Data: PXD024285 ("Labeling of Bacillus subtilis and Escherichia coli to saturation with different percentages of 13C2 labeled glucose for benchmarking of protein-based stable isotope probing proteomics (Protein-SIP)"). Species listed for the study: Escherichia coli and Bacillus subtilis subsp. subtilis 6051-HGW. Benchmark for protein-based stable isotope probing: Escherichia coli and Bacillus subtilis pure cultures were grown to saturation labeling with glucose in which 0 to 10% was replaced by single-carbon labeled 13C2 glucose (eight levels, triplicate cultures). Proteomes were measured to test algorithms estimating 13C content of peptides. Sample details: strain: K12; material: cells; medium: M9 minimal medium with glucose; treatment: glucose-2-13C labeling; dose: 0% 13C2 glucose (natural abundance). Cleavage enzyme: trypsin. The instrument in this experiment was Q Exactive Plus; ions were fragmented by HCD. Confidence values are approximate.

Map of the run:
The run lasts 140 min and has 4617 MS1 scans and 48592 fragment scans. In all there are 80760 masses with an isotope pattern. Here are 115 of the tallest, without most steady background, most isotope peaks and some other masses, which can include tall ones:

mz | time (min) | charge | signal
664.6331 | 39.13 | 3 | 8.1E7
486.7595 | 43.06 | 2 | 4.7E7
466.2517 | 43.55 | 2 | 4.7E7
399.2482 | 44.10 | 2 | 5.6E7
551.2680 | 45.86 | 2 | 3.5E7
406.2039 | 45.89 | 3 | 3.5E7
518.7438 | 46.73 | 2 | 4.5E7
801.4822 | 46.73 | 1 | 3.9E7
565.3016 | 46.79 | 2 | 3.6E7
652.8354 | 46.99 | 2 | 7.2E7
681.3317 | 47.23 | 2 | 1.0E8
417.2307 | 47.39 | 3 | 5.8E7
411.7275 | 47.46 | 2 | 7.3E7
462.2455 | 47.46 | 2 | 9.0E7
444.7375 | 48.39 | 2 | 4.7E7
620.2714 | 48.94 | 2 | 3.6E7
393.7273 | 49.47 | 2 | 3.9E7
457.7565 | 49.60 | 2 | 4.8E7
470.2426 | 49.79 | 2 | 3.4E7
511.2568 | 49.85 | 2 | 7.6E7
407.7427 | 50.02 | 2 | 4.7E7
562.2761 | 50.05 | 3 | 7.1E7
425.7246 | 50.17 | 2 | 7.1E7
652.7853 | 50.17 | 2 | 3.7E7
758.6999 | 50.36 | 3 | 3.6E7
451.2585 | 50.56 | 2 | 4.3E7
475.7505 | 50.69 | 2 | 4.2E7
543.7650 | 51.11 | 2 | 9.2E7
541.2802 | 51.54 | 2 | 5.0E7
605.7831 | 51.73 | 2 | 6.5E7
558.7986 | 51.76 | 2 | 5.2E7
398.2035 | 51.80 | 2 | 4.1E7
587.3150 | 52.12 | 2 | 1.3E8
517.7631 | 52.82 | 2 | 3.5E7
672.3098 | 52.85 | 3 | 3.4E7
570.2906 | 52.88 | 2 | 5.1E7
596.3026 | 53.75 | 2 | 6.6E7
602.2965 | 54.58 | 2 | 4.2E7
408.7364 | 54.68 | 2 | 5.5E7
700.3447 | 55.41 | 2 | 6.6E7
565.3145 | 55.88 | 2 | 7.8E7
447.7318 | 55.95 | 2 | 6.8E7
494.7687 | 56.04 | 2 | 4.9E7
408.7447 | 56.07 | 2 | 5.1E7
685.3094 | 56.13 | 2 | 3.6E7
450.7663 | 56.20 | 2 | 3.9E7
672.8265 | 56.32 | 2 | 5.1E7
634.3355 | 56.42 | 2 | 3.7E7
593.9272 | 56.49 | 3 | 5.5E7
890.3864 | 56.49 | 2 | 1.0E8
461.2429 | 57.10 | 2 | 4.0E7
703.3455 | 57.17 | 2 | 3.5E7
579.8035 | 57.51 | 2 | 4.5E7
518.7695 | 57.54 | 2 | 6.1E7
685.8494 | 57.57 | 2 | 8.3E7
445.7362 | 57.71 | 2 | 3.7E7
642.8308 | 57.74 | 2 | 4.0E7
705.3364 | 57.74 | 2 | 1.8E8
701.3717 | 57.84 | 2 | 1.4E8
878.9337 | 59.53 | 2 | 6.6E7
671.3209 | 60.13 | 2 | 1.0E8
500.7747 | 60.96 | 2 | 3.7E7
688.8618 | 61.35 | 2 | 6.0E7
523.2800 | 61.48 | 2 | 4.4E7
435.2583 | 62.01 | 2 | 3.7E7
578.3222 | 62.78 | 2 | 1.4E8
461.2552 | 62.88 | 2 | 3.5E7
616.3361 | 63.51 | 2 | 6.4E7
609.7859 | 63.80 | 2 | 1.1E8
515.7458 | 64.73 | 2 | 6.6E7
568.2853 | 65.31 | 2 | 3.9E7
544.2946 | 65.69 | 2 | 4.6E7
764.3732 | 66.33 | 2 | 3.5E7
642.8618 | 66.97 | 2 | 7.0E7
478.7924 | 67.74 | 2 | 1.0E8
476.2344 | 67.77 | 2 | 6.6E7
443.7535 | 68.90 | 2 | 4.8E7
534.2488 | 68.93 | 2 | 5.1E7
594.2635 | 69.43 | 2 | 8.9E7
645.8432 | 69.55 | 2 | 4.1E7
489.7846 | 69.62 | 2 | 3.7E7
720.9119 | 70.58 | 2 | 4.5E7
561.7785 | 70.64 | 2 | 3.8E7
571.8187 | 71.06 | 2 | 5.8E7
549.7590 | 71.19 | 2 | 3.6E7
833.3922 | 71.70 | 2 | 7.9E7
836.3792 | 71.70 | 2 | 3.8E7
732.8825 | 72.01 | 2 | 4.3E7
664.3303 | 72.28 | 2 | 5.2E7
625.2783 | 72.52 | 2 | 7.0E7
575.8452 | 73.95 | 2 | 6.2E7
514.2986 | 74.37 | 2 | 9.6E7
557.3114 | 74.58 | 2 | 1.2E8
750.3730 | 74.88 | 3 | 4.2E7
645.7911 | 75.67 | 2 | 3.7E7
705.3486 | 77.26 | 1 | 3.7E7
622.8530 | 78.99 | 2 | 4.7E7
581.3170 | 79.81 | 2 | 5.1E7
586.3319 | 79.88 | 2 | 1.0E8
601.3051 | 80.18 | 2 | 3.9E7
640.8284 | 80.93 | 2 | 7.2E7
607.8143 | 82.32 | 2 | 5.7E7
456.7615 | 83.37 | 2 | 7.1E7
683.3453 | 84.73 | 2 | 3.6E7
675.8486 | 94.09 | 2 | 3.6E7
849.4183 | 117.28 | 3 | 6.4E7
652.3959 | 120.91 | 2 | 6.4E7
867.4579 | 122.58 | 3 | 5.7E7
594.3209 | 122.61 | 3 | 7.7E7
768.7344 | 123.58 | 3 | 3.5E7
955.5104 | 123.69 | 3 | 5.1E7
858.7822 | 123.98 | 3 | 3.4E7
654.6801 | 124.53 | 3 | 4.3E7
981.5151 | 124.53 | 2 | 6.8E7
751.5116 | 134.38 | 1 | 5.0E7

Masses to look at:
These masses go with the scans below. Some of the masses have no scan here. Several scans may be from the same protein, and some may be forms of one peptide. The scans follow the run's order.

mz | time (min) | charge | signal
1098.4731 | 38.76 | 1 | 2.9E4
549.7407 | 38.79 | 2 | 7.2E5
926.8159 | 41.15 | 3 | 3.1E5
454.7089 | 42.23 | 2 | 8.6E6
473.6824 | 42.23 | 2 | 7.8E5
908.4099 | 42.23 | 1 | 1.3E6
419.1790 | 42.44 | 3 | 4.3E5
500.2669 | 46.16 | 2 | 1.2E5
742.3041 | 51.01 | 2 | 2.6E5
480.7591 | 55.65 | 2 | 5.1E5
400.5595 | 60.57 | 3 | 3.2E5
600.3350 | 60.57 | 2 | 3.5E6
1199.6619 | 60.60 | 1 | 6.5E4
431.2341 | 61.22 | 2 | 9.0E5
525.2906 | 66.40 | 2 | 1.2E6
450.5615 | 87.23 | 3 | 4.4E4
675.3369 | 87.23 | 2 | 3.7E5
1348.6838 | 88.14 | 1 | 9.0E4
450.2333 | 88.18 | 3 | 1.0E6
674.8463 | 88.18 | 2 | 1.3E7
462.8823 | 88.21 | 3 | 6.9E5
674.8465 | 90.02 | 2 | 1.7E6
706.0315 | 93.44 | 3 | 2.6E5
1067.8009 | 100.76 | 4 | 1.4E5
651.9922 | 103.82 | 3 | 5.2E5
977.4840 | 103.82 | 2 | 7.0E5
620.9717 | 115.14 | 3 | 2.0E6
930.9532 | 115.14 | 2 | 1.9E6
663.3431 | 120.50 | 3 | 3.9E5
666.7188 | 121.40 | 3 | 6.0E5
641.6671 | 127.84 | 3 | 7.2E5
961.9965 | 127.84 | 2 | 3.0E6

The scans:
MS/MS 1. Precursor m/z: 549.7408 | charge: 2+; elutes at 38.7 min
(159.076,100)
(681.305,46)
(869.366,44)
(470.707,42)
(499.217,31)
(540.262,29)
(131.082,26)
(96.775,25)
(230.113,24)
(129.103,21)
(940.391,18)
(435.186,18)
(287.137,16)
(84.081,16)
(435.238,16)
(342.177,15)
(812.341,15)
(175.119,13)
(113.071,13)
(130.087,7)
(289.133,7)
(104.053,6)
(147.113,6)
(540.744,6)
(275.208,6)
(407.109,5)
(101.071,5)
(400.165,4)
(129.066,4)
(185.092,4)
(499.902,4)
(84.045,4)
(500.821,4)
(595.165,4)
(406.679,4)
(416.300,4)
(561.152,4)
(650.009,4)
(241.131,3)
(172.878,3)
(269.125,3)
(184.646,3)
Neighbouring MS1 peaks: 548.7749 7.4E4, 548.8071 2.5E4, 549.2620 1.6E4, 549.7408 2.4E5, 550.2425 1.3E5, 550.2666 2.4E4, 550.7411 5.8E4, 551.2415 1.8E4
Potential peptides:
  TGAGMMDC[+57.0215]KK [99%]
Protein: Elongation factor Ts (tsf, P0A6P3)
Interpreted peaks:
- y1, 147.113
- y2, 275.208
- y3, 435.238
- y5, 681.305
- y6, 812.341
- y6(2+), 406.679
- y7, 869.366
- y7(2+), 435.186
- y8(2+), 470.707
- y9(2+), 499.217
- b2, 159.076
- b3, 230.113
- b4, 287.137
- y1-H2O, 129.103
- y1-NH3, 130.087
- b4-H2O, 269.125
- b5-H2O, 400.165
- a2, 131.082
- int. GA-CO, 101.071
- int. GA, 129.066
- int. C[+57.0215]K, 289.133
- int. MDC[+57.0215], 407.109
- imm(K-NH3), 84.081
- imm(M), 104.053

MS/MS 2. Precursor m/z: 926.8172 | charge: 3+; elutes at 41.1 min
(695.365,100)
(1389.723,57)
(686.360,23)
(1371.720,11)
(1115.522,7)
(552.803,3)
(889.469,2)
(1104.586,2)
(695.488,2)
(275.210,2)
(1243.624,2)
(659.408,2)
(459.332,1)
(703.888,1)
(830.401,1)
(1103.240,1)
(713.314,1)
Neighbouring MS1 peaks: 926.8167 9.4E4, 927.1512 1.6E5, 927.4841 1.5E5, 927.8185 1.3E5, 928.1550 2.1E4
Potential peptides:
  DVLIFNFPM[+15.9949]AKPFWHILSFFHR [45%]
Protein: Beta-1,6-galactofuranosyltransferase WbbI (wbbI, P37749), if the peptide is right
Interpreted peaks:
- b12, 1389.723
- b12(2+), 695.365
- b12-H2O, 1371.720
- b12-H2O(2+), 686.360

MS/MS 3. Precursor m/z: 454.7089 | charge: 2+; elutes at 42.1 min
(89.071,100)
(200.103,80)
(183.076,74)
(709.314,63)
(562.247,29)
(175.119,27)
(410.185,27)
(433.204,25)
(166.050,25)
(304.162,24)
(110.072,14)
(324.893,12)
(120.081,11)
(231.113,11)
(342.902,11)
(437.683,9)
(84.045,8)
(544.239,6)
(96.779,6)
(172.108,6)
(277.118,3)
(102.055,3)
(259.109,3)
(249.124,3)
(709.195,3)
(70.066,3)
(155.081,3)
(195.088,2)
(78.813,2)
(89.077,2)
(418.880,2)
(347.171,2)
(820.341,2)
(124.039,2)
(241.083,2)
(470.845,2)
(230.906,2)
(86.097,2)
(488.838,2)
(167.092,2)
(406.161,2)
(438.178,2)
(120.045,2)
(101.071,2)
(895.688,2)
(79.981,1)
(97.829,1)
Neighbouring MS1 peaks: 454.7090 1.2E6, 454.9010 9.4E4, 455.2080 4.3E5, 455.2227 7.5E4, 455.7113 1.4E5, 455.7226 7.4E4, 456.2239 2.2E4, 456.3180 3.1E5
Potential peptides:
  AQFEEER [99%]
Protein: Elongation factor Ts (tsf, P0A6P3)
Interpreted peaks:
- y1, 175.119
- y2, 304.162
- y3, 433.204
- y4, 562.247
- y5, 709.314
- b2, 200.103
- b3, 347.171
- y4-H2O, 544.239
- y6-NH3, 820.341
- y6-H2O(2+), 410.185
- b2-NH3, 183.076
- a2, 172.108
- int. FE-CO, 249.124
- int. FE-H2O, 259.109
- int. FE, 277.118
- int. FEE, 406.161
- imm(E-H2O), 84.045
- imm(Q), 101.071
- imm(E), 102.055
- imm(F), 120.081

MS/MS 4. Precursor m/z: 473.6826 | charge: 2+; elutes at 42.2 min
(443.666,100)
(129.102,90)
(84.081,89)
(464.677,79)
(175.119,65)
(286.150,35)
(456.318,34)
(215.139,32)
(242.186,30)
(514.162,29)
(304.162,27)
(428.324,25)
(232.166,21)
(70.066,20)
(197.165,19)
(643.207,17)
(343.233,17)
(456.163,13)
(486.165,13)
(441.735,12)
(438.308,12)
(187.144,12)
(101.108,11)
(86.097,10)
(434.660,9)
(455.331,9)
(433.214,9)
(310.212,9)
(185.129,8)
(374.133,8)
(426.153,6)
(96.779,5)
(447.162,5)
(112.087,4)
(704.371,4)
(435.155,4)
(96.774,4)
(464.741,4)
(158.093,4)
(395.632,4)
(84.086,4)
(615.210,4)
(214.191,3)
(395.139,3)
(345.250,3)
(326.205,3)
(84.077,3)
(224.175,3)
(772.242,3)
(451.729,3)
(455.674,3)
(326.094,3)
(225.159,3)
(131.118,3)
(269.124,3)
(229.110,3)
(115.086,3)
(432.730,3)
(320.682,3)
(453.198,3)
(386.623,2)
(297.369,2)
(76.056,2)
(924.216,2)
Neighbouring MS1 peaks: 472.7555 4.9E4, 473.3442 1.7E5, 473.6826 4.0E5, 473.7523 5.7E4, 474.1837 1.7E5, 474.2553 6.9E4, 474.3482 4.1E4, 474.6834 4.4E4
Potential peptides:
  AQFEEER and a calcium ion in place of two protons (+37.947 Da), position not fixed by the fragments [85%]
Protein: Elongation factor Ts (tsf, P0A6P3)
Interpreted peaks:
- y1, 175.119
- y2, 304.162
- y5(2+), 374.133
- b4, 514.162
- b5, 643.207
- b6, 772.242
- y1-NH3, 158.093
- y2-H2O, 286.150
- a4, 486.165
- a5, 615.210
- parent-H2O(2+), 464.677
- imm(R-NH3), 112.087

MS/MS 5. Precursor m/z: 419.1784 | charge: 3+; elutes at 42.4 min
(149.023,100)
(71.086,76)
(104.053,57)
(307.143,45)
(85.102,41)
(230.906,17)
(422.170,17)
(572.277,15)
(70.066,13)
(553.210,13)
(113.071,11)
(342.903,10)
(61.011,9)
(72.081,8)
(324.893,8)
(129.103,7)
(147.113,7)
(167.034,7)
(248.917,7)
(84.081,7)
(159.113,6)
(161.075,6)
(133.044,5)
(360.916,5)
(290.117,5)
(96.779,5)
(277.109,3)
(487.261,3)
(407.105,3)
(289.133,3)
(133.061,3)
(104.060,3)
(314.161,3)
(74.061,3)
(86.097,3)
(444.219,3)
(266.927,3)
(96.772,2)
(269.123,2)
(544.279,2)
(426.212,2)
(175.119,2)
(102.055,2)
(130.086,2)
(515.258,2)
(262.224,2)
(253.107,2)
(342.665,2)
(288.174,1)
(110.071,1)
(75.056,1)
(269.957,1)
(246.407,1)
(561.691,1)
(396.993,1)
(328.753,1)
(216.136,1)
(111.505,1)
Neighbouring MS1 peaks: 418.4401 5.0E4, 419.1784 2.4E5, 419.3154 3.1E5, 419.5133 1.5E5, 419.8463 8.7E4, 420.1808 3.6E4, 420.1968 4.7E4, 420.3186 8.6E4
Potential peptides:
  ERTGAGMMDC[+57.0215]K [99%]
Protein: Elongation factor Ts (tsf, P0A6P3)
Interpreted peaks:
- y1, 147.113
- y1(2+), 74.061
- y2, 307.143
- y3, 422.170
- y4, 553.210
- y4(2+), 277.109
- b4, 444.219
- b5, 515.258
- b6, 572.277
- y1-H2O, 129.103
- y1-NH3, 130.086
- y2-H2O, 289.133
- y2-NH3, 290.117
- b2-NH3, 269.123
- b4-H2O, 426.212
- a1, 102.055
- a5, 487.261
- int. MDC[+57.0215], 407.105
- imm(K-NH3), 84.081
- imm(M), 104.053
- imm(C(cam)), 133.044

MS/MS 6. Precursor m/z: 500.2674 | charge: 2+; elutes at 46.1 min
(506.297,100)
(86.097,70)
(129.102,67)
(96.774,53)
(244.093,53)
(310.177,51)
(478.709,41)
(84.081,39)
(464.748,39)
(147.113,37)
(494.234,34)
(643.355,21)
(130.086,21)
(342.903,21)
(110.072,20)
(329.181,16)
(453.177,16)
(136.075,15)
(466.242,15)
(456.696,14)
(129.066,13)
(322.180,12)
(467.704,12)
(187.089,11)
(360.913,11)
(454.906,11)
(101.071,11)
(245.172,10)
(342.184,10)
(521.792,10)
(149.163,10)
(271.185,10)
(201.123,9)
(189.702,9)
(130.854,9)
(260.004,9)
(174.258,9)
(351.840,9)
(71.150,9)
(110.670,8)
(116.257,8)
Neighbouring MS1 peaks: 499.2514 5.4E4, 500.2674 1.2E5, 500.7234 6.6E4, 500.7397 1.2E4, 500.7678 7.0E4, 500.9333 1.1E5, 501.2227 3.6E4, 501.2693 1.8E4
Potential peptides:
  AGDIHPVYK [99%]
Protein: 2',3'-cyclic-nucleotide 2'-phosphodiesterase/3'-nucleotidase (cpdB, P08331)
Interpreted peaks:
- y1, 147.113
- y2, 310.177
- y4, 506.297
- y5, 643.355
- y5(2+), 322.180
- y8(2+), 464.748
- b2, 129.066
- b3, 244.093
- b5, 494.234
- y1-H2O, 129.102
- y1-NH3, 130.086
- a2, 101.071
- a5, 466.242
- imm(K-NH3), 84.081
- imm(L/I), 86.097
- imm(H), 110.072
- imm(Y), 136.075

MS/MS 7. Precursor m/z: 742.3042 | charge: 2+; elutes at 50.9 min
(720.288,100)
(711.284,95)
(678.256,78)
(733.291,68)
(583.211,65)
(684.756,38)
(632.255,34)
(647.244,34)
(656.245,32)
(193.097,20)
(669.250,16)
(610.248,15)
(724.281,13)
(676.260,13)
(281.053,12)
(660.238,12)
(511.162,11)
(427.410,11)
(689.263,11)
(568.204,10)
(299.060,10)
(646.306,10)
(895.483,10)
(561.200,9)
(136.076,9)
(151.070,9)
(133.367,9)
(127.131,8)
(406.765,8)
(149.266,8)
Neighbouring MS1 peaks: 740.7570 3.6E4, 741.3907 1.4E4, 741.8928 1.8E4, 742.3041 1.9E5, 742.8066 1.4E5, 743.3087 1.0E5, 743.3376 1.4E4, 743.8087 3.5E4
Potential peptides: unidentified

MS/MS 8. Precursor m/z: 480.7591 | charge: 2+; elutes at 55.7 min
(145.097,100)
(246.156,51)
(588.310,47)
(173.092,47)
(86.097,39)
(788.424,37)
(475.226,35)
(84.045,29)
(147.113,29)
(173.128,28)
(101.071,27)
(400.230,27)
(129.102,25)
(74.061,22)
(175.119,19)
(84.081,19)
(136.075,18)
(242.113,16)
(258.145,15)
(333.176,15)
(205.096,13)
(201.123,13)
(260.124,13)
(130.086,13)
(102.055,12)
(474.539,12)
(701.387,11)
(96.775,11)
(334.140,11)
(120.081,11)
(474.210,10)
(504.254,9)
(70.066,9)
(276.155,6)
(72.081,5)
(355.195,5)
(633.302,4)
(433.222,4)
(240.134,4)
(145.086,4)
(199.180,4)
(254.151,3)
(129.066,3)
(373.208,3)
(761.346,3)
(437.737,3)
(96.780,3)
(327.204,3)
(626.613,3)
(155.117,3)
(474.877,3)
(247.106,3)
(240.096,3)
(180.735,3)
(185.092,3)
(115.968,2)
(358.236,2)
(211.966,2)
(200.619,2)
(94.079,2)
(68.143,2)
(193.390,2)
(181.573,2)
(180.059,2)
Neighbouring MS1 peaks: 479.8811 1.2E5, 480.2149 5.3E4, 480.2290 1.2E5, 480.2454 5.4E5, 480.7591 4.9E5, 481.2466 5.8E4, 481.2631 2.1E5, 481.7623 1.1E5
Potential peptides:
  TASLINDAR [99%]
Protein: 2',3'-cyclic-nucleotide 2'-phosphodiesterase/3'-nucleotidase (cpdB, P08331)
Interpreted peaks:
- y1, 175.119
- y2, 246.156
- y4, 475.226
- y5, 588.310
- y6, 701.387
- y7, 788.424
- b2, 173.092
- b3, 260.124
- b4, 373.208
- b3-H2O, 242.113
- b4-H2O, 355.195
- a1, 74.061
- a2, 145.097
- int. SL-CO, 173.128
- int. SL, 201.123
- imm(L/I), 86.097
Apparently also in the isolation window: RFEAEQYDPQR (3+, m/z 480.23): y3 400.230, b3 433.222, b4 504.254, b5 633.302

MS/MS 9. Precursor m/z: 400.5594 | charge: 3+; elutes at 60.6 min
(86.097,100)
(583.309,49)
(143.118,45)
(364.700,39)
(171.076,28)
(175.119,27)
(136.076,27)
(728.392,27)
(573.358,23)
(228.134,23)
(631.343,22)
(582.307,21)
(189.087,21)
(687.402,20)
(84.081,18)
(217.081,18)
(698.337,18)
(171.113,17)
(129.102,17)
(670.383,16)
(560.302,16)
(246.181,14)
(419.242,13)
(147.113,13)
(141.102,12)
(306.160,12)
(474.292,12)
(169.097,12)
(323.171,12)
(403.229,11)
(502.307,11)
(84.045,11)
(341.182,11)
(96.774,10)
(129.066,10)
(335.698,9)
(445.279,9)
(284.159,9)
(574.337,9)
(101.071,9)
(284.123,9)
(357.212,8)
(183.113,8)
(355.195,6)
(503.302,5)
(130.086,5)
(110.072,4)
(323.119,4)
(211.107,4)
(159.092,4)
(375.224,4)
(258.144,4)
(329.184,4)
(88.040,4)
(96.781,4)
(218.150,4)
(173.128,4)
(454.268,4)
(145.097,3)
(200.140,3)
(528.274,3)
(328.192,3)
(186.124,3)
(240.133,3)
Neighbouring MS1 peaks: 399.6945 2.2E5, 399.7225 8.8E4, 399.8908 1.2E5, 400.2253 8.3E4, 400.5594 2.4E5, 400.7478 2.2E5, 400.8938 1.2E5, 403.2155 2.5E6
Potential peptides:
  AVSTLPADVQAK [99%]
Protein: Cell division protein DamX (damX, P11557)
Interpreted peaks:
- y1, 147.113
- y2, 218.150
- y4, 445.279
- y5, 560.302
- y6, 631.343
- y7, 728.392
- y7(2+), 364.700
- b2, 171.113
- b3, 258.144
- y1-H2O, 129.102
- y1-NH3, 130.086
- y2-H2O, 200.140
- y3-NH3, 329.184
- b3-H2O, 240.133
- b4-H2O, 341.182
- b5-H2O, 454.268
- a2, 143.118
- int. PAD, 284.123
- imm(Q-NH3), 84.045
- imm(K-NH3), 84.081
- imm(L/I), 86.097
- imm(D), 88.040
- imm(Q), 101.071
Apparently also in the isolation window: LNVVEVK (2+, m/z 400.75): b2 228.134, y2 246.181, y3 375.224, y4 474.292, y5 573.358, y6 687.402

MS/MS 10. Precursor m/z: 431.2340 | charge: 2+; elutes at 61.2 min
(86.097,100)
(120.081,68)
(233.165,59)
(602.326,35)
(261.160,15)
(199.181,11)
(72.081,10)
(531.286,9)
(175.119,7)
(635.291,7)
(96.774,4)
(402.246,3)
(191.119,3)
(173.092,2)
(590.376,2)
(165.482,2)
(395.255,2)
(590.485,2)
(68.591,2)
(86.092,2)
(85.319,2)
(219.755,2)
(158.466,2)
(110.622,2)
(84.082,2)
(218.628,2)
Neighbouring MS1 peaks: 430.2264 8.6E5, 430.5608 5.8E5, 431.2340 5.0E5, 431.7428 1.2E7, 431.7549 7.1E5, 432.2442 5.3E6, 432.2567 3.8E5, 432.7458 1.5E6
Potential peptides:
  MKANEIR [90%]
Protein: Large ribosomal subunit protein uL29 (rpmC, P12873, Bacillus subtilis)
Interpreted peaks:
- y1, 175.119
- y4, 531.286
- y5, 602.326
- imm(K-NH3), 84.082
- imm(L/I), 86.097

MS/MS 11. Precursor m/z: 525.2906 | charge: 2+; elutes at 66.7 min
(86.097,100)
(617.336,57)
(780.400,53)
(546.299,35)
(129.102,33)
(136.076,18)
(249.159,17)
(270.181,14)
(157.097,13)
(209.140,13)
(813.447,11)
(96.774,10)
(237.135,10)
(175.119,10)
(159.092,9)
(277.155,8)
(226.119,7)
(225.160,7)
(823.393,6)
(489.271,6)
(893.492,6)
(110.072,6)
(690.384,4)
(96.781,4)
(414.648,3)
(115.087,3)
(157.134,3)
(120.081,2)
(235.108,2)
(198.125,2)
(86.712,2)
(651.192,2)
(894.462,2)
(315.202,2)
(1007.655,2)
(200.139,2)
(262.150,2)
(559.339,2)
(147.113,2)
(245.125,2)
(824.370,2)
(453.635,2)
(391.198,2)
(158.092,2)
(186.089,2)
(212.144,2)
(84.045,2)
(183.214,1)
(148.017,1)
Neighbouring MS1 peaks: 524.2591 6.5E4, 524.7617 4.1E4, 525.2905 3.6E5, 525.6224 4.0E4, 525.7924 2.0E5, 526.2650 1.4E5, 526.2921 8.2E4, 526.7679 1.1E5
Potential peptides:
  GVIYAGNLSR [99%]
Protein: Beta-1,6-galactofuranosyltransferase WbbI (wbbI, P37749)
Interpreted peaks:
- y1, 175.119
- y2, 262.150
- y5, 546.299
- y6, 617.336
- y7, 780.400
- b2, 157.097
- b3, 270.181
- y1-NH3, 158.092
- y2-NH3, 245.125
- a2, 129.102
- int. YA, 235.108
- int. IY-CO, 249.159
- int. IY, 277.155
- imm(L/I), 86.097
- imm(Y), 136.076

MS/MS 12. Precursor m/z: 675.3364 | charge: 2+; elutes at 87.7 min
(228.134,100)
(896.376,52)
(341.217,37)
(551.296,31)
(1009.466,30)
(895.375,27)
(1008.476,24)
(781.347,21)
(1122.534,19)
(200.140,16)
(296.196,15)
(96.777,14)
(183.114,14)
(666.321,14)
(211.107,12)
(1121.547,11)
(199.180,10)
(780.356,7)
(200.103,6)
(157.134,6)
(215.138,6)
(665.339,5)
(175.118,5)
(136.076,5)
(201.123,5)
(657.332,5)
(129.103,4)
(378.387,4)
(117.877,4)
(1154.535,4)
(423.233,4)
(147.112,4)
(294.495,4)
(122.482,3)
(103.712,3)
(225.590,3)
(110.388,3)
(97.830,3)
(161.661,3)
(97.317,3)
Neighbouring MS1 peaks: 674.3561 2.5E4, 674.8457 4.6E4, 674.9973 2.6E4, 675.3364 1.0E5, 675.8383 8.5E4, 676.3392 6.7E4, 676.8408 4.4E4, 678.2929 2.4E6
Potential peptides:
  INLLDDN[+0.9840]QFTR [98%]
Protein: Outer membrane porin C (ompC, P06996)
Interpreted peaks:
- y1, 175.118
- y3, 423.233
- y4, 551.296
- y5, 666.321
- y6, 781.347
- y7, 896.376
- y8, 1009.466
- y9, 1122.534
- b2, 228.134
- b3, 341.217
- b2-NH3, 211.107
- a2, 200.140

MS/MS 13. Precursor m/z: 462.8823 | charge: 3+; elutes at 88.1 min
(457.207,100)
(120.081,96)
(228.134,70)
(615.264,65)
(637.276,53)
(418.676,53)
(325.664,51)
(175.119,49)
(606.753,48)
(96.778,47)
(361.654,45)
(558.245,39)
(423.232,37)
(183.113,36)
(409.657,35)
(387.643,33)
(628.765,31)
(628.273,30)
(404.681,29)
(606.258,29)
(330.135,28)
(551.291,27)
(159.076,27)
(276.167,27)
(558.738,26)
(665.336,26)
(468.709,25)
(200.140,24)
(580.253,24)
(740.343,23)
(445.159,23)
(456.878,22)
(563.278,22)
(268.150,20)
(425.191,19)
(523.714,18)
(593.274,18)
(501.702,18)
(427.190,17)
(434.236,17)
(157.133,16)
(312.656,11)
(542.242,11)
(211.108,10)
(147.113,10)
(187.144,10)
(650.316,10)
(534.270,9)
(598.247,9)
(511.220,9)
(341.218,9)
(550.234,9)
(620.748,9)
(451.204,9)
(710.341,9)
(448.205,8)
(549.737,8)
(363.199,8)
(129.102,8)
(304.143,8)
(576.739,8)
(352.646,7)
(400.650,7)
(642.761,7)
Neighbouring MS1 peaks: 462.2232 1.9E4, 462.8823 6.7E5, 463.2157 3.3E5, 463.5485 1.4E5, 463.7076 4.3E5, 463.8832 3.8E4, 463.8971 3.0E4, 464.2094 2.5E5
Compared with scan 12, the neutral mass is about 36.97 Da heavier. Recurring here: that scan's b2, b3, y1, y3 and y4.
Potential peptides:
  INLLDDNQFTR and a calcium ion in place of two protons (+37.947 Da), position not fixed by the fragments [90%]
Protein: Outer membrane porin C (ompC, P06996)
Interpreted peaks:
- y1, 175.119
- y2, 276.167
- y3, 423.232
- y4, 551.291
- y5, 665.336
- y6(2+), 409.657
- y8(2+), 523.714
- y9(2+), 580.253
- y10(2+), 637.276
- b2, 228.134
- b3, 341.218
- y4-NH3, 534.270
- y6-H2O(2+), 400.650
- y10-H2O(2+), 628.273
- y10-NH3(2+), 628.765
- b2-NH3, 211.108
- a2, 200.140
- parent-H2O(3+), 456.878
- parent-NH3(3+), 457.207
- imm(F), 120.081

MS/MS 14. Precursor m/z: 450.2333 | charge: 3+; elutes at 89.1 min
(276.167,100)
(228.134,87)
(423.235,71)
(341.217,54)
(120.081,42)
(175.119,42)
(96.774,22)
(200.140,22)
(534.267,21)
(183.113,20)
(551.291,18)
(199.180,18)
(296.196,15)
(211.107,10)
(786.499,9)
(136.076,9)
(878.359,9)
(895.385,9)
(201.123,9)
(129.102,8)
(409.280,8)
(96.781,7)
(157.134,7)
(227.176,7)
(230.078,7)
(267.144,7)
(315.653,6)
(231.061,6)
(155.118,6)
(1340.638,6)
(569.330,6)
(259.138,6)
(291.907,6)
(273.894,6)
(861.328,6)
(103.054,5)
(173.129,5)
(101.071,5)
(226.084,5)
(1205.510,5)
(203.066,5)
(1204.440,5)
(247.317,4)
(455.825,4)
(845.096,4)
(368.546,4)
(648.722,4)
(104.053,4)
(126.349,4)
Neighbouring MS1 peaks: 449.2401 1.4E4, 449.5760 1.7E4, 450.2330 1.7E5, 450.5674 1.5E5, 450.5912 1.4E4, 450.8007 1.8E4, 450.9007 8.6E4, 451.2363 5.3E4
Relative to scan 12, this peptide measures about 0.98 Da lighter. The peaks in common include that scan's b2, b3, y1, y3 and y4. Shifted by that mass: scan 12's y7 to 895.385.
Potential peptides:
  INLLDDNQFTR [99%]
Protein: Outer membrane porin C (ompC, P06996)
Interpreted peaks:
- y1, 175.119
- y2, 276.167
- y3, 423.235
- y4, 551.291
- y7, 895.385
- b2, 228.134
- b3, 341.217
- b5, 569.330
- y2-NH3, 259.138
- y4-NH3, 534.267
- y4-H2O(2+), 267.144
- y7-NH3, 878.359
- b2-NH3, 211.107
- a2, 200.140
- int. LL-CO, 199.180
- int. DD-CO, 203.066
- int. LL, 227.176
- int. DN, 230.078
- int. DD, 231.061
- imm(Q), 101.071
- imm(F), 120.081

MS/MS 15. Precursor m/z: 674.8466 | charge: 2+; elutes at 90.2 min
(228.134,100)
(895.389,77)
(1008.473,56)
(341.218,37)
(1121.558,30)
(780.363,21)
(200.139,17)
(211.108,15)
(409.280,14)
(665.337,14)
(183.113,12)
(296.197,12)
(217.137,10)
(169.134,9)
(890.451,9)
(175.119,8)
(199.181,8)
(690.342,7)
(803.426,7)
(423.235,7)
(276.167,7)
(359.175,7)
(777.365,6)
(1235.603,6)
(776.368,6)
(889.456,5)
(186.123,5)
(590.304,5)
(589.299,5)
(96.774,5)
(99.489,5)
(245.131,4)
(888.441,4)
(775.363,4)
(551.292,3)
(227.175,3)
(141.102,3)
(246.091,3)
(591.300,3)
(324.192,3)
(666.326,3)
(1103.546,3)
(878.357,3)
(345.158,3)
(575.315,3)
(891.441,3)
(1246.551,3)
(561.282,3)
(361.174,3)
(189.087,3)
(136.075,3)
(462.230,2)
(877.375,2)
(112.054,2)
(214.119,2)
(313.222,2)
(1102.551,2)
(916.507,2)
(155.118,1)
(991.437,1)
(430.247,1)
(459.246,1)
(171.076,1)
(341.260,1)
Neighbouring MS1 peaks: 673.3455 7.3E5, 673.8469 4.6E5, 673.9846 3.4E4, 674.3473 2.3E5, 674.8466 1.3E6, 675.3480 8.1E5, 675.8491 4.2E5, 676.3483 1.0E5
The same neutral mass as scan 14, at another charge. The peaks in common include that scan's b2, b3, y1, y2, y3, y4 and y7.
Potential peptides:
  INLLDDNQFTR [99%]
Protein: Outer membrane porin C (ompC, P06996)
Interpreted peaks:
- y1, 175.119
- y2, 276.167
- y3, 423.235
- y4, 551.292
- y5, 665.337
- y6, 780.363
- y7, 895.389
- y8, 1008.473
- y9, 1121.558
- y9(2+), 561.282
- y10, 1235.603
- b2, 228.134
- b3, 341.218
- y7-H2O, 877.375
- y7-NH3, 878.357
- y9-H2O, 1103.546
- b2-NH3, 211.108
- b3-NH3, 324.192
- a2, 200.139
- a3, 313.222
- parent-NH3(2+), 666.326
- int. LL-CO, 199.181
- int. LL, 227.175

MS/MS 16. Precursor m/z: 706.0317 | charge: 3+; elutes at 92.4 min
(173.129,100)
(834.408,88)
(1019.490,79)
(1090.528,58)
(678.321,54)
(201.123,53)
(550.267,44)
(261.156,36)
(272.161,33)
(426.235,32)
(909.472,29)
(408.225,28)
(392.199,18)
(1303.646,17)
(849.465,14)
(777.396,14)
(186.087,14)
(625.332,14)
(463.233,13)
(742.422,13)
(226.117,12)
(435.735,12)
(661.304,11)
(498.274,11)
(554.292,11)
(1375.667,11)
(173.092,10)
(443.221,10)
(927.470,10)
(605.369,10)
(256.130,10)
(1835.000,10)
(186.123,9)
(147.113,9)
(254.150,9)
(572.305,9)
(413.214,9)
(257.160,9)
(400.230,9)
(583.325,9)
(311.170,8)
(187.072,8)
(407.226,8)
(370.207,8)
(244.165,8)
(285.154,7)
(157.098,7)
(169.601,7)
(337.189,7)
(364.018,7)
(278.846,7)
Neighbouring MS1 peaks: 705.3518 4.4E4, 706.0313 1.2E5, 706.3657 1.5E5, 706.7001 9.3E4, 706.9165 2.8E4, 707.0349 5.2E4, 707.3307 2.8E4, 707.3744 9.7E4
Potential peptides:
  SLATAAGAVAGGVAGQGVQSAMNK [99%]
Protein: Outer membrane lipoprotein SlyB (slyB, P0A906)
Interpreted peaks:
- y1, 147.113
- y2, 261.156
- y3, 392.199
- y4, 463.233
- y5, 550.267
- y6, 678.321
- y7, 777.396
- y8, 834.408
- y10, 1019.490
- y11, 1090.528
- y14, 1303.646
- b2, 201.123
- b3, 272.161
- b7, 572.305
- b9, 742.422
- y6-NH3, 661.304
- b3-H2O, 254.150
- b5-H2O, 426.235
- b7-H2O, 554.292
- b8-H2O, 625.332
- b12-H2O, 909.472
- a2, 173.129
- a3, 244.165
- int. GV, 157.098
- int. AT, 173.092
- int. GQ, 186.087
- int. QGV, 285.154
- int. QGVQ, 413.214

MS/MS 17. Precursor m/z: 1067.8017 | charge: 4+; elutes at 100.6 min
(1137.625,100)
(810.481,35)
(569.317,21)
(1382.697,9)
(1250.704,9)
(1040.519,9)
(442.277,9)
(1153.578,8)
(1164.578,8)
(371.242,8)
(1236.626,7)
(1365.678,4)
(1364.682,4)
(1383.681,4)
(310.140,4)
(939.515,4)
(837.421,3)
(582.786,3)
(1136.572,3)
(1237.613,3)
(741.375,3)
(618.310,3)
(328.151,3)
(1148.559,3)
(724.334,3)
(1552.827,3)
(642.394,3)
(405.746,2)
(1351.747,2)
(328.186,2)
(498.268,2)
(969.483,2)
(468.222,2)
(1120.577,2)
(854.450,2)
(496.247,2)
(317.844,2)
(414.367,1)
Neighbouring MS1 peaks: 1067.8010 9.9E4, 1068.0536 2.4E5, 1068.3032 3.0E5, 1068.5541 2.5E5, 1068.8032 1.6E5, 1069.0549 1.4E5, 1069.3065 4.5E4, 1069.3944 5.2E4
Potential peptides:
  VEVQGDLNNALTQPQNQQQLNNVAVNSTLPTEPATVAPVR [90%]
Protein: Cell division protein DamX (damX, P11557)
Interpreted peaks:
- y3, 371.242
- y4, 442.277
- y6, 642.394
- y8, 810.481
- y8(2+), 405.746
- y9, 939.515
- y11, 1137.625
- y11(2+), 569.317
- y12, 1250.704
- y13, 1351.747
- y15, 1552.827
- b3, 328.186
- b7, 741.375
- b10, 1040.519
- b11, 1153.578
- b13, 1382.697
- y11-NH3, 1120.577
- b5-NH3, 496.247
- b8-H2O, 837.421
- b11-NH3, 1136.572
- b12-H2O, 1236.626
- b12-NH3, 1237.613
- b13-H2O, 1364.682
- b13-NH3, 1365.678
- int. PTE-H2O, 310.140
- int. PTE, 328.151
- int. QPQN, 468.222
- int. QQQL, 498.268
- int. PQNQQQ, 724.334

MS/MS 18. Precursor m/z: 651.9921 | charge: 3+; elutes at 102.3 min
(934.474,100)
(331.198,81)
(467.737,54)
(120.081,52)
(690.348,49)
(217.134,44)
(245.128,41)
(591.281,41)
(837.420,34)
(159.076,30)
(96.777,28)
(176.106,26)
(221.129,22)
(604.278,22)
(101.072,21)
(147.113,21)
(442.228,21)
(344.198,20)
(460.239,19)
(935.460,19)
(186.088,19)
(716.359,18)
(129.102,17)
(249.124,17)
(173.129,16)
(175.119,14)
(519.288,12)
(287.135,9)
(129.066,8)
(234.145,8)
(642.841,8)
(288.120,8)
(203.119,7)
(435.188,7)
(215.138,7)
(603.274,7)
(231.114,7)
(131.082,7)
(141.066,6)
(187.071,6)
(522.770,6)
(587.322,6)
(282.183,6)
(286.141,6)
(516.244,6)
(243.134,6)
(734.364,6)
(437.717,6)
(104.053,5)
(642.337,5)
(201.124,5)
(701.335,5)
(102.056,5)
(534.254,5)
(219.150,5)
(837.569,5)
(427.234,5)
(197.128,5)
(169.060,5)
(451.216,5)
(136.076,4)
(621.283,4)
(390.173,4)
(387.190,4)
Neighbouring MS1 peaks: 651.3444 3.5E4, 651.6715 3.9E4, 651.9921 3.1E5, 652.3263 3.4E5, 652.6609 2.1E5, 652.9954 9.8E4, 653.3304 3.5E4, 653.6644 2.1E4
Potential peptides:
  FTGEVSLTGQPFVMEPSK [99%]
Protein: Elongation factor Ts (tsf, P0A6P3)
Interpreted peaks:
- y1, 147.113
- y2, 234.145
- y3, 331.198
- y4, 460.239
- y5, 591.281
- y6, 690.348
- y7, 837.420
- y8, 934.474
- y8(2+), 467.737
- b2, 249.124
- b4, 435.188
- b5, 534.254
- b6, 621.283
- b7, 734.364
- y1-H2O, 129.102
- y4-H2O, 442.228
- y5-H2O(2+), 287.135
- y9-H2O(2+), 522.770
- b2-H2O, 231.114
- b5-H2O, 516.244
- b6-H2O, 603.274
- b7-H2O, 716.359
- a2, 221.129
- int. TG-CO, 131.082
- int. TG-H2O, 141.066
- int. TG, 159.076
- int. GE-H2O, 169.060
- int. SL-CO, 173.129
- int. GQ, 186.088
- int. GE, 187.071
- int. LT-H2O, 197.128
- int. SL, 201.124
- int. LT, 215.138
- int. PF-CO, 217.134
- int. PF, 245.128
- int. GEV, 286.141
- int. TGE, 288.120
- int. PFV, 344.198
- int. TGEV, 387.190
- int. PFVME, 604.278
- int. PFVMEP, 701.335
- imm(Q), 101.072
- imm(E), 102.056
- imm(M), 104.053
- imm(F), 120.081

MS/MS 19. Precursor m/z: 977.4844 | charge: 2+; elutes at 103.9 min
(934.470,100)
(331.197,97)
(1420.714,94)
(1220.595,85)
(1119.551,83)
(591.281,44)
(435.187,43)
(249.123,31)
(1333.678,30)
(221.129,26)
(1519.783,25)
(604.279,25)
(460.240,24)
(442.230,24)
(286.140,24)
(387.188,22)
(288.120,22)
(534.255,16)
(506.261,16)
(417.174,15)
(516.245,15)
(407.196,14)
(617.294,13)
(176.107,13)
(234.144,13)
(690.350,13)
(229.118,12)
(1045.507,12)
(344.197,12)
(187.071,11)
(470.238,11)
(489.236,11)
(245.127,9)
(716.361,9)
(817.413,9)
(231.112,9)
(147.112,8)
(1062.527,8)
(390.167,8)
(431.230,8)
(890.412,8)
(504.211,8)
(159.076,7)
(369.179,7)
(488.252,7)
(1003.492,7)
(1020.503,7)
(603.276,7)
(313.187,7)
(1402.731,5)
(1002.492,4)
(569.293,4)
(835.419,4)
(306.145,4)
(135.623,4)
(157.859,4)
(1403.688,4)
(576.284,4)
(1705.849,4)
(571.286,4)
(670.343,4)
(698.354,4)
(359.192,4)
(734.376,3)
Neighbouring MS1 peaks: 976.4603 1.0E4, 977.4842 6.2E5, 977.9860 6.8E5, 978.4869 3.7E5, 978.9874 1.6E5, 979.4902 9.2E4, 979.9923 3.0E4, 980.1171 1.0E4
Same neutral mass as scan 18, in a different charge state, but 2 min later. Shared peaks include that scan's b7, y1, y2, y3, y4, y5, y6 and y8.
Potential peptides:
  FTGEVSLTGQPFVMEPSK [99%]
Protein: Elongation factor Ts (tsf, P0A6P3)
Interpreted peaks:
- y1, 147.112
- y2, 234.144
- y3, 331.197
- y4, 460.240
- y5, 591.281
- y6, 690.350
- y8, 934.470
- y9, 1062.527
- y10, 1119.551
- y11, 1220.595
- y12, 1333.678
- y13, 1420.714
- y14, 1519.783
- y16, 1705.849
- b2, 249.123
- b3, 306.145
- b4, 435.187
- b5, 534.255
- b7, 734.376
- b8, 835.419
- b10, 1020.503
- y3-H2O, 313.187
- y4-H2O, 442.230
- y9-NH3, 1045.507
- y13-NH3, 1403.688
- b2-H2O, 231.112
- b4-H2O, 417.174
- b5-H2O, 516.245
- b6-H2O, 603.276
- b7-H2O, 716.361
- b8-H2O, 817.413
- b10-H2O, 1002.492
- a2, 221.129
- a4, 407.196
- a5, 506.261
- int. TG, 159.076
- int. GE, 187.071
- int. EV, 229.118
- int. PF, 245.127
- int. GEV, 286.140
- int. TGE, 288.120
- int. PFV, 344.197
- int. SLTG, 359.192
- int. TGEV, 387.188
- int. PFVME, 604.279

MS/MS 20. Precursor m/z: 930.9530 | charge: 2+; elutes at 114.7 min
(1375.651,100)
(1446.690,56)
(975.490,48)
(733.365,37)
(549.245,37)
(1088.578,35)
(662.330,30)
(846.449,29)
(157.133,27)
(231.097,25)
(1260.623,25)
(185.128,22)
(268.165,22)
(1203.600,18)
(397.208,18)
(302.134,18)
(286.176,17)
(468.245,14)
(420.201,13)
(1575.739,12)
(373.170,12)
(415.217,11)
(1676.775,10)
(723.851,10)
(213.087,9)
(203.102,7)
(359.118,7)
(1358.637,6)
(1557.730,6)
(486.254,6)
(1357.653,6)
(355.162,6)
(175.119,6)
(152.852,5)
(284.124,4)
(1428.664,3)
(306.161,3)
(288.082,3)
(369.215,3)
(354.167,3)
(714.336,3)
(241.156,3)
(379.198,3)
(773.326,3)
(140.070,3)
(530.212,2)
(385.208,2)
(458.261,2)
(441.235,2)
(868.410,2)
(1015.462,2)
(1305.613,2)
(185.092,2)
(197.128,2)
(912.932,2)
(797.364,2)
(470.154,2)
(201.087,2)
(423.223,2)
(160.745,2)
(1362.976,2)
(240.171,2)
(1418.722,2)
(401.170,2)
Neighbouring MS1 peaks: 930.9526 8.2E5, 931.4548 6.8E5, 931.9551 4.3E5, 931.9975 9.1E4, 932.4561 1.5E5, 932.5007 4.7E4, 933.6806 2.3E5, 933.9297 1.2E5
Potential peptides:
  ALTEAN[+0.9840]GDIELAIENMR [99%]
Protein: Elongation factor Ts (tsf, P0A6P3)
Interpreted peaks:
- y1, 175.119
- y2, 306.161
- y3, 420.201
- y4, 549.245
- y5, 662.330
- y6, 733.365
- y7, 846.449
- y8, 975.490
- y9, 1088.578
- y10, 1203.600
- y11, 1260.623
- y12, 1375.651
- y13, 1446.690
- y13(2+), 723.851
- y14, 1575.739
- y15, 1676.775
- b2, 185.128
- b3, 286.176
- b4, 415.217
- b5, 486.254
- b8, 773.326
- b10, 1015.462
- y12-H2O, 1357.653
- y12-NH3, 1358.637
- y13-H2O, 1428.664
- y14-H2O, 1557.730
- b3-H2O, 268.165
- b4-H2O, 397.208
- b5-H2O, 468.245
- b9-H2O, 868.410
- a2, 157.133
- a5, 458.261
- int. EA, 201.087
- int. TE-CO, 203.102
- int. TE-H2O, 213.087
- int. TE, 231.097
- int. TEA-H2O, 284.124
- int. N[+0.9840]GD, 288.082
- int. TEA, 302.134
- int. AN[+0.9840]GD, 359.118

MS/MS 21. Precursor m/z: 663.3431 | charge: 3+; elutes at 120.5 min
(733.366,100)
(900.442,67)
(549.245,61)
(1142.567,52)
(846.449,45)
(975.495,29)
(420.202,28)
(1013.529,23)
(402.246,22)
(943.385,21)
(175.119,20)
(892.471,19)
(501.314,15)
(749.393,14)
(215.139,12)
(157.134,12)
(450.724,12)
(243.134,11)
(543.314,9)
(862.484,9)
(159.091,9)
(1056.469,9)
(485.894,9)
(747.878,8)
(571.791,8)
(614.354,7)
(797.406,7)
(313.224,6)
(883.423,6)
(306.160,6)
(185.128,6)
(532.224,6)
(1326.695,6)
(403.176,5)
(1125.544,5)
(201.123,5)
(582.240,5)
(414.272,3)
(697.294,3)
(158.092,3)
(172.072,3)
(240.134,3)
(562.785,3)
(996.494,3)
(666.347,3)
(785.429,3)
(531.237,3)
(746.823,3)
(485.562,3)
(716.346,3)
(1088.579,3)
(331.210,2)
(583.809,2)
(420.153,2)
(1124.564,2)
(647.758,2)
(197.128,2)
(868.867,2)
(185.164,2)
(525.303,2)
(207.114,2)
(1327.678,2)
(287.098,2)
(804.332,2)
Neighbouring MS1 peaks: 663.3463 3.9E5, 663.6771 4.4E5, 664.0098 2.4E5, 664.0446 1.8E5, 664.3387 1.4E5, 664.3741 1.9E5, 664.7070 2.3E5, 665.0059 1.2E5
Compared with scan 20, the neutral mass is about 127.12 Da heavier. The peaks in common include that scan's y1, y2, y3, y4, y6, y7, y8 and y9. Moved by the same mass: that scan's b8 to 900.442 (b9 here), b10 to 1142.567 (b11 here).
Potential peptides:
  KALTEANGDIELAIENMR [99%]
Protein: Elongation factor Ts (tsf, P0A6P3)
Interpreted peaks:
- y1, 175.119
- y2, 306.160
- y3, 420.202
- y4, 549.245
- y6, 733.366
- y7, 846.449
- y8, 975.495
- y9, 1088.579
- b3, 313.224
- b4, 414.272
- b5, 543.314
- b6, 614.354
- b9, 900.442
- b9(2+), 450.724
- b10, 1013.529
- b11, 1142.567
- b11(2+), 571.791
- b13, 1326.695
- y1-NH3, 158.092
- y3-NH3, 403.176
- y4-H2O, 531.237
- y4-NH3, 532.224
- y6-NH3, 716.346
- b5-H2O, 525.303
- b9-NH3, 883.423
- b10-NH3, 996.494
- b11-H2O, 1124.564
- b11-NH3, 1125.544
- b11-H2O(2+), 562.785
- int. AL-CO, 157.134
- int. NG, 172.072
- int. AL, 185.128
- int. LT-H2O, 197.128
- int. LT, 215.139
- int. IE, 243.134
- int. NGD, 287.098

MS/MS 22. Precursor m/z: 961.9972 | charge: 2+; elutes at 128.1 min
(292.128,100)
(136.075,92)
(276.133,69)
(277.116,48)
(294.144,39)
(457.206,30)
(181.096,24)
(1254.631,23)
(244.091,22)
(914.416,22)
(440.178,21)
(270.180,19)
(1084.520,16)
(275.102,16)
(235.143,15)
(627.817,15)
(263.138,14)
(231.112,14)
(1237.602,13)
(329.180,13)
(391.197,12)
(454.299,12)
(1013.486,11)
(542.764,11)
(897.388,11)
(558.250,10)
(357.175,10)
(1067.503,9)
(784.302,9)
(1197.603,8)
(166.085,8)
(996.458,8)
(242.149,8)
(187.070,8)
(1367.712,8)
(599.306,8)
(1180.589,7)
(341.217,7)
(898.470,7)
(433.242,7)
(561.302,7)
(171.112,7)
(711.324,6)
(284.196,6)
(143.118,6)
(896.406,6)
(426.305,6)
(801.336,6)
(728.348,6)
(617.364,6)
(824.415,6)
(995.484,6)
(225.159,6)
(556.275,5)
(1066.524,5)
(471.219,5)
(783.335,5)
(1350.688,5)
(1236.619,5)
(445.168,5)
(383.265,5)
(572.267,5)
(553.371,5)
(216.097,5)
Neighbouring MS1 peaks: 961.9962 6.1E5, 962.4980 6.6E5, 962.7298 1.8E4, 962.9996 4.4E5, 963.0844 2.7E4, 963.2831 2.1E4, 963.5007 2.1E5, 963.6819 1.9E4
Potential peptides:
  DAGINTDNIVALGLVYQF [99%]
Protein: Outer membrane porin C (ompC, P06996)
Interpreted peaks:
- y1, 166.085
- y2, 294.144
- y3, 457.206
- y4, 556.275
- b2, 187.070
- b3, 244.091
- b4, 357.175
- b5, 471.219
- b6, 572.267
- b8, 801.336
- b9, 914.416
- b10, 1013.486
- b11, 1084.520
- b12, 1197.603
- b13, 1254.631
- b14, 1367.712
- y2-H2O, 276.133
- y2-NH3, 277.116
- y3-NH3, 440.178
- b8-NH3, 784.302
- b9-H2O, 896.406
- b9-NH3, 897.388
- b10-H2O, 995.484
- b10-NH3, 996.458
- b11-NH3, 1067.503
- b12-NH3, 1180.589
- b13-H2O, 1236.619
- b13-NH3, 1237.602
- b14-NH3, 1350.688
- a3, 216.097
- a4, 329.180
- int. GI-CO, 143.118
- int. GI, 171.112
- int. VY-CO, 235.143
- int. AGI, 242.149
- int. VY, 263.138
- int. GLV, 270.180
- int. IVA, 284.196
- int. YQ, 292.128
- int. VALG, 341.217
- int. LGLV, 383.265
- int. VYQ, 391.197
- int. GLVY, 433.242
- int. NTDN, 445.168
- imm(Y), 136.075

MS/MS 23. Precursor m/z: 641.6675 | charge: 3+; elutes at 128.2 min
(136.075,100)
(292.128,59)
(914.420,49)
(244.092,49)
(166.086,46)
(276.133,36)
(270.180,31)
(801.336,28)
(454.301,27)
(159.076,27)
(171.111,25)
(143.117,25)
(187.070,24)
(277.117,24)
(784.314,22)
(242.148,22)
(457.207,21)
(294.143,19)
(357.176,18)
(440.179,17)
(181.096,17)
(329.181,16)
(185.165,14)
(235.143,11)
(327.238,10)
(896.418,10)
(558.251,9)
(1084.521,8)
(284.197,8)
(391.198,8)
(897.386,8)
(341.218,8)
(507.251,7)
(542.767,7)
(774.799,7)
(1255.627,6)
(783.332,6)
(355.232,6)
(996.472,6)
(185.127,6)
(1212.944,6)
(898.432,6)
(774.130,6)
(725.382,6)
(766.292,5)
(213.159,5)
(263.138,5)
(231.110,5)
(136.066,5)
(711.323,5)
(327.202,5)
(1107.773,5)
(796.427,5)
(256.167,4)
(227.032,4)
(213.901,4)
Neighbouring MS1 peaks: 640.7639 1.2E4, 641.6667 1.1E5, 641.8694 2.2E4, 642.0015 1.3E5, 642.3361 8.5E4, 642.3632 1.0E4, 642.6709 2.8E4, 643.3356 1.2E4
Same neutral mass as scan 22, at another charge and at about the same time. Shared peaks include scan 22's b3, b4, b8, b9, b11, y1, y2 and y3.
Potential peptides:
  DAGINTDNIVALGLVYQF [99%]
Protein: Outer membrane porin C (ompC, P06996)
Interpreted peaks:
- y1, 166.086
- y2, 294.143
- y3, 457.207
- b2, 187.070
- b3, 244.092
- b4, 357.176
- b8, 801.336
- b9, 914.420
- b11, 1084.521
- y2-H2O, 276.133
- y2-NH3, 277.117
- y3-NH3, 440.179
- b8-H2O, 783.332
- b8-NH3, 784.314
- b9-H2O, 896.418
- b9-NH3, 897.386
- a2, 159.076
- a4, 329.181
- int. GI-CO, 143.117
- int. GI, 171.111
- int. AL, 185.127
- int. IV-CO, 185.165
- int. IV, 213.159
- int. VY-CO, 235.143
- int. AGI, 242.148
- int. VY, 263.138
- int. GLV, 270.180
- int. IVA, 284.197
- int. YQ, 292.128
- int. NIV, 327.202
- int. VALG, 341.218
- int. ALGL, 355.232
- int. VYQ, 391.198
- imm(Y), 136.075

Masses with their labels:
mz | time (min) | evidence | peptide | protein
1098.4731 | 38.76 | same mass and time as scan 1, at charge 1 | TGAGMMDC[+57.0215]KK | tsf
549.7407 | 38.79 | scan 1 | TGAGMMDC[+57.0215]KK | tsf
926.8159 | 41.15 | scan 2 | DVLIFNFPM[+15.9949]AKPFWHILSFFHR (only a guess) | wbbI, if the peptide is right
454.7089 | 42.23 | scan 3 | AQFEEER | tsf
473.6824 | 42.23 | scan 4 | AQFEEER plus a calcium ion in place of two protons (+37.947 Da), site not determined | tsf
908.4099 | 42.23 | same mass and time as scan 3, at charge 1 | AQFEEER | tsf
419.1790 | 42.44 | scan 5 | ERTGAGMMDC[+57.0215]K | tsf
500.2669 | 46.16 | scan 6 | AGDIHPVYK | cpdB
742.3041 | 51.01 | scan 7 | not assigned | -
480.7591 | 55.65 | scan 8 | TASLINDAR | cpdB
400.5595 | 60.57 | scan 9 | AVSTLPADVQAK | damX
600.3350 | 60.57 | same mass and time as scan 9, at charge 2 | AVSTLPADVQAK | damX
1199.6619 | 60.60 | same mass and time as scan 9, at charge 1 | AVSTLPADVQAK | damX
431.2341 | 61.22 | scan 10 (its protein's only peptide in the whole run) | MKANEIR | rpmC (rests on one peptide)
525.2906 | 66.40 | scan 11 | GVIYAGNLSR | wbbI
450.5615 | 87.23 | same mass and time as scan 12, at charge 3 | INLLDDN[+0.9840]QFTR | ompC
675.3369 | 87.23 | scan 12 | INLLDDN[+0.9840]QFTR | ompC
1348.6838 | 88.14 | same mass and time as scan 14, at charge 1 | INLLDDNQFTR | ompC
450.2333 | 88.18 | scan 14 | INLLDDNQFTR | ompC
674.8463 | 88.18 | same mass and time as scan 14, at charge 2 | INLLDDNQFTR | ompC
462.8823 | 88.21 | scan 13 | INLLDDNQFTR, carrying a calcium ion in place of two protons (+37.947 Da) at an undetermined site | ompC
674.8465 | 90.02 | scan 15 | INLLDDNQFTR | ompC
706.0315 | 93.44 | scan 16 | SLATAAGAVAGGVAGQGVQSAMNK | slyB
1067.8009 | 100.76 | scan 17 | VEVQGDLNNALTQPQNQQQLNNVAVNSTLPTEPATVAPVR | damX
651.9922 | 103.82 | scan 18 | FTGEVSLTGQPFVMEPSK | tsf
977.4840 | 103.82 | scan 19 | FTGEVSLTGQPFVMEPSK | tsf
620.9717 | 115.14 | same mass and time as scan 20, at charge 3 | ALTEAN[+0.9840]GDIELAIENMR | tsf
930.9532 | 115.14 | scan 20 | ALTEAN[+0.9840]GDIELAIENMR | tsf
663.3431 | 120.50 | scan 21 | KALTEANGDIELAIENMR | tsf
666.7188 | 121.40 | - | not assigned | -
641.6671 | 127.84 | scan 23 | DAGINTDNIVALGLVYQF | ompC
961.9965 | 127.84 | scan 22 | DAGINTDNIVALGLVYQF | ompC

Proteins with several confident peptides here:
- Scans 1, 3, 4, 5, 18, 19, 20 and 21: 6 peptides of Elongation factor Ts (tsf, P0A6P3). These scans cover residues 14-42, 113-119 and 223-240 of its 283 residues.
- Scans 6 and 8: 2 peptides of 2',3'-cyclic-nucleotide 2'-phosphodiesterase/3'-nucleotidase (cpdB, P08331). These scans cover residues 55-63 and 94-102 of its 647 residues.
- Scans 9 and 17: 2 peptides of Cell division protein DamX (damX, P11557). These scans cover residues 195-234 and 402-413 of its 428 residues.
- Scans 12, 13, 14, 15, 22 and 23: 2 peptides of Outer membrane porin C (ompC, P06996). These scans cover residues 339-367 of its 367 residues.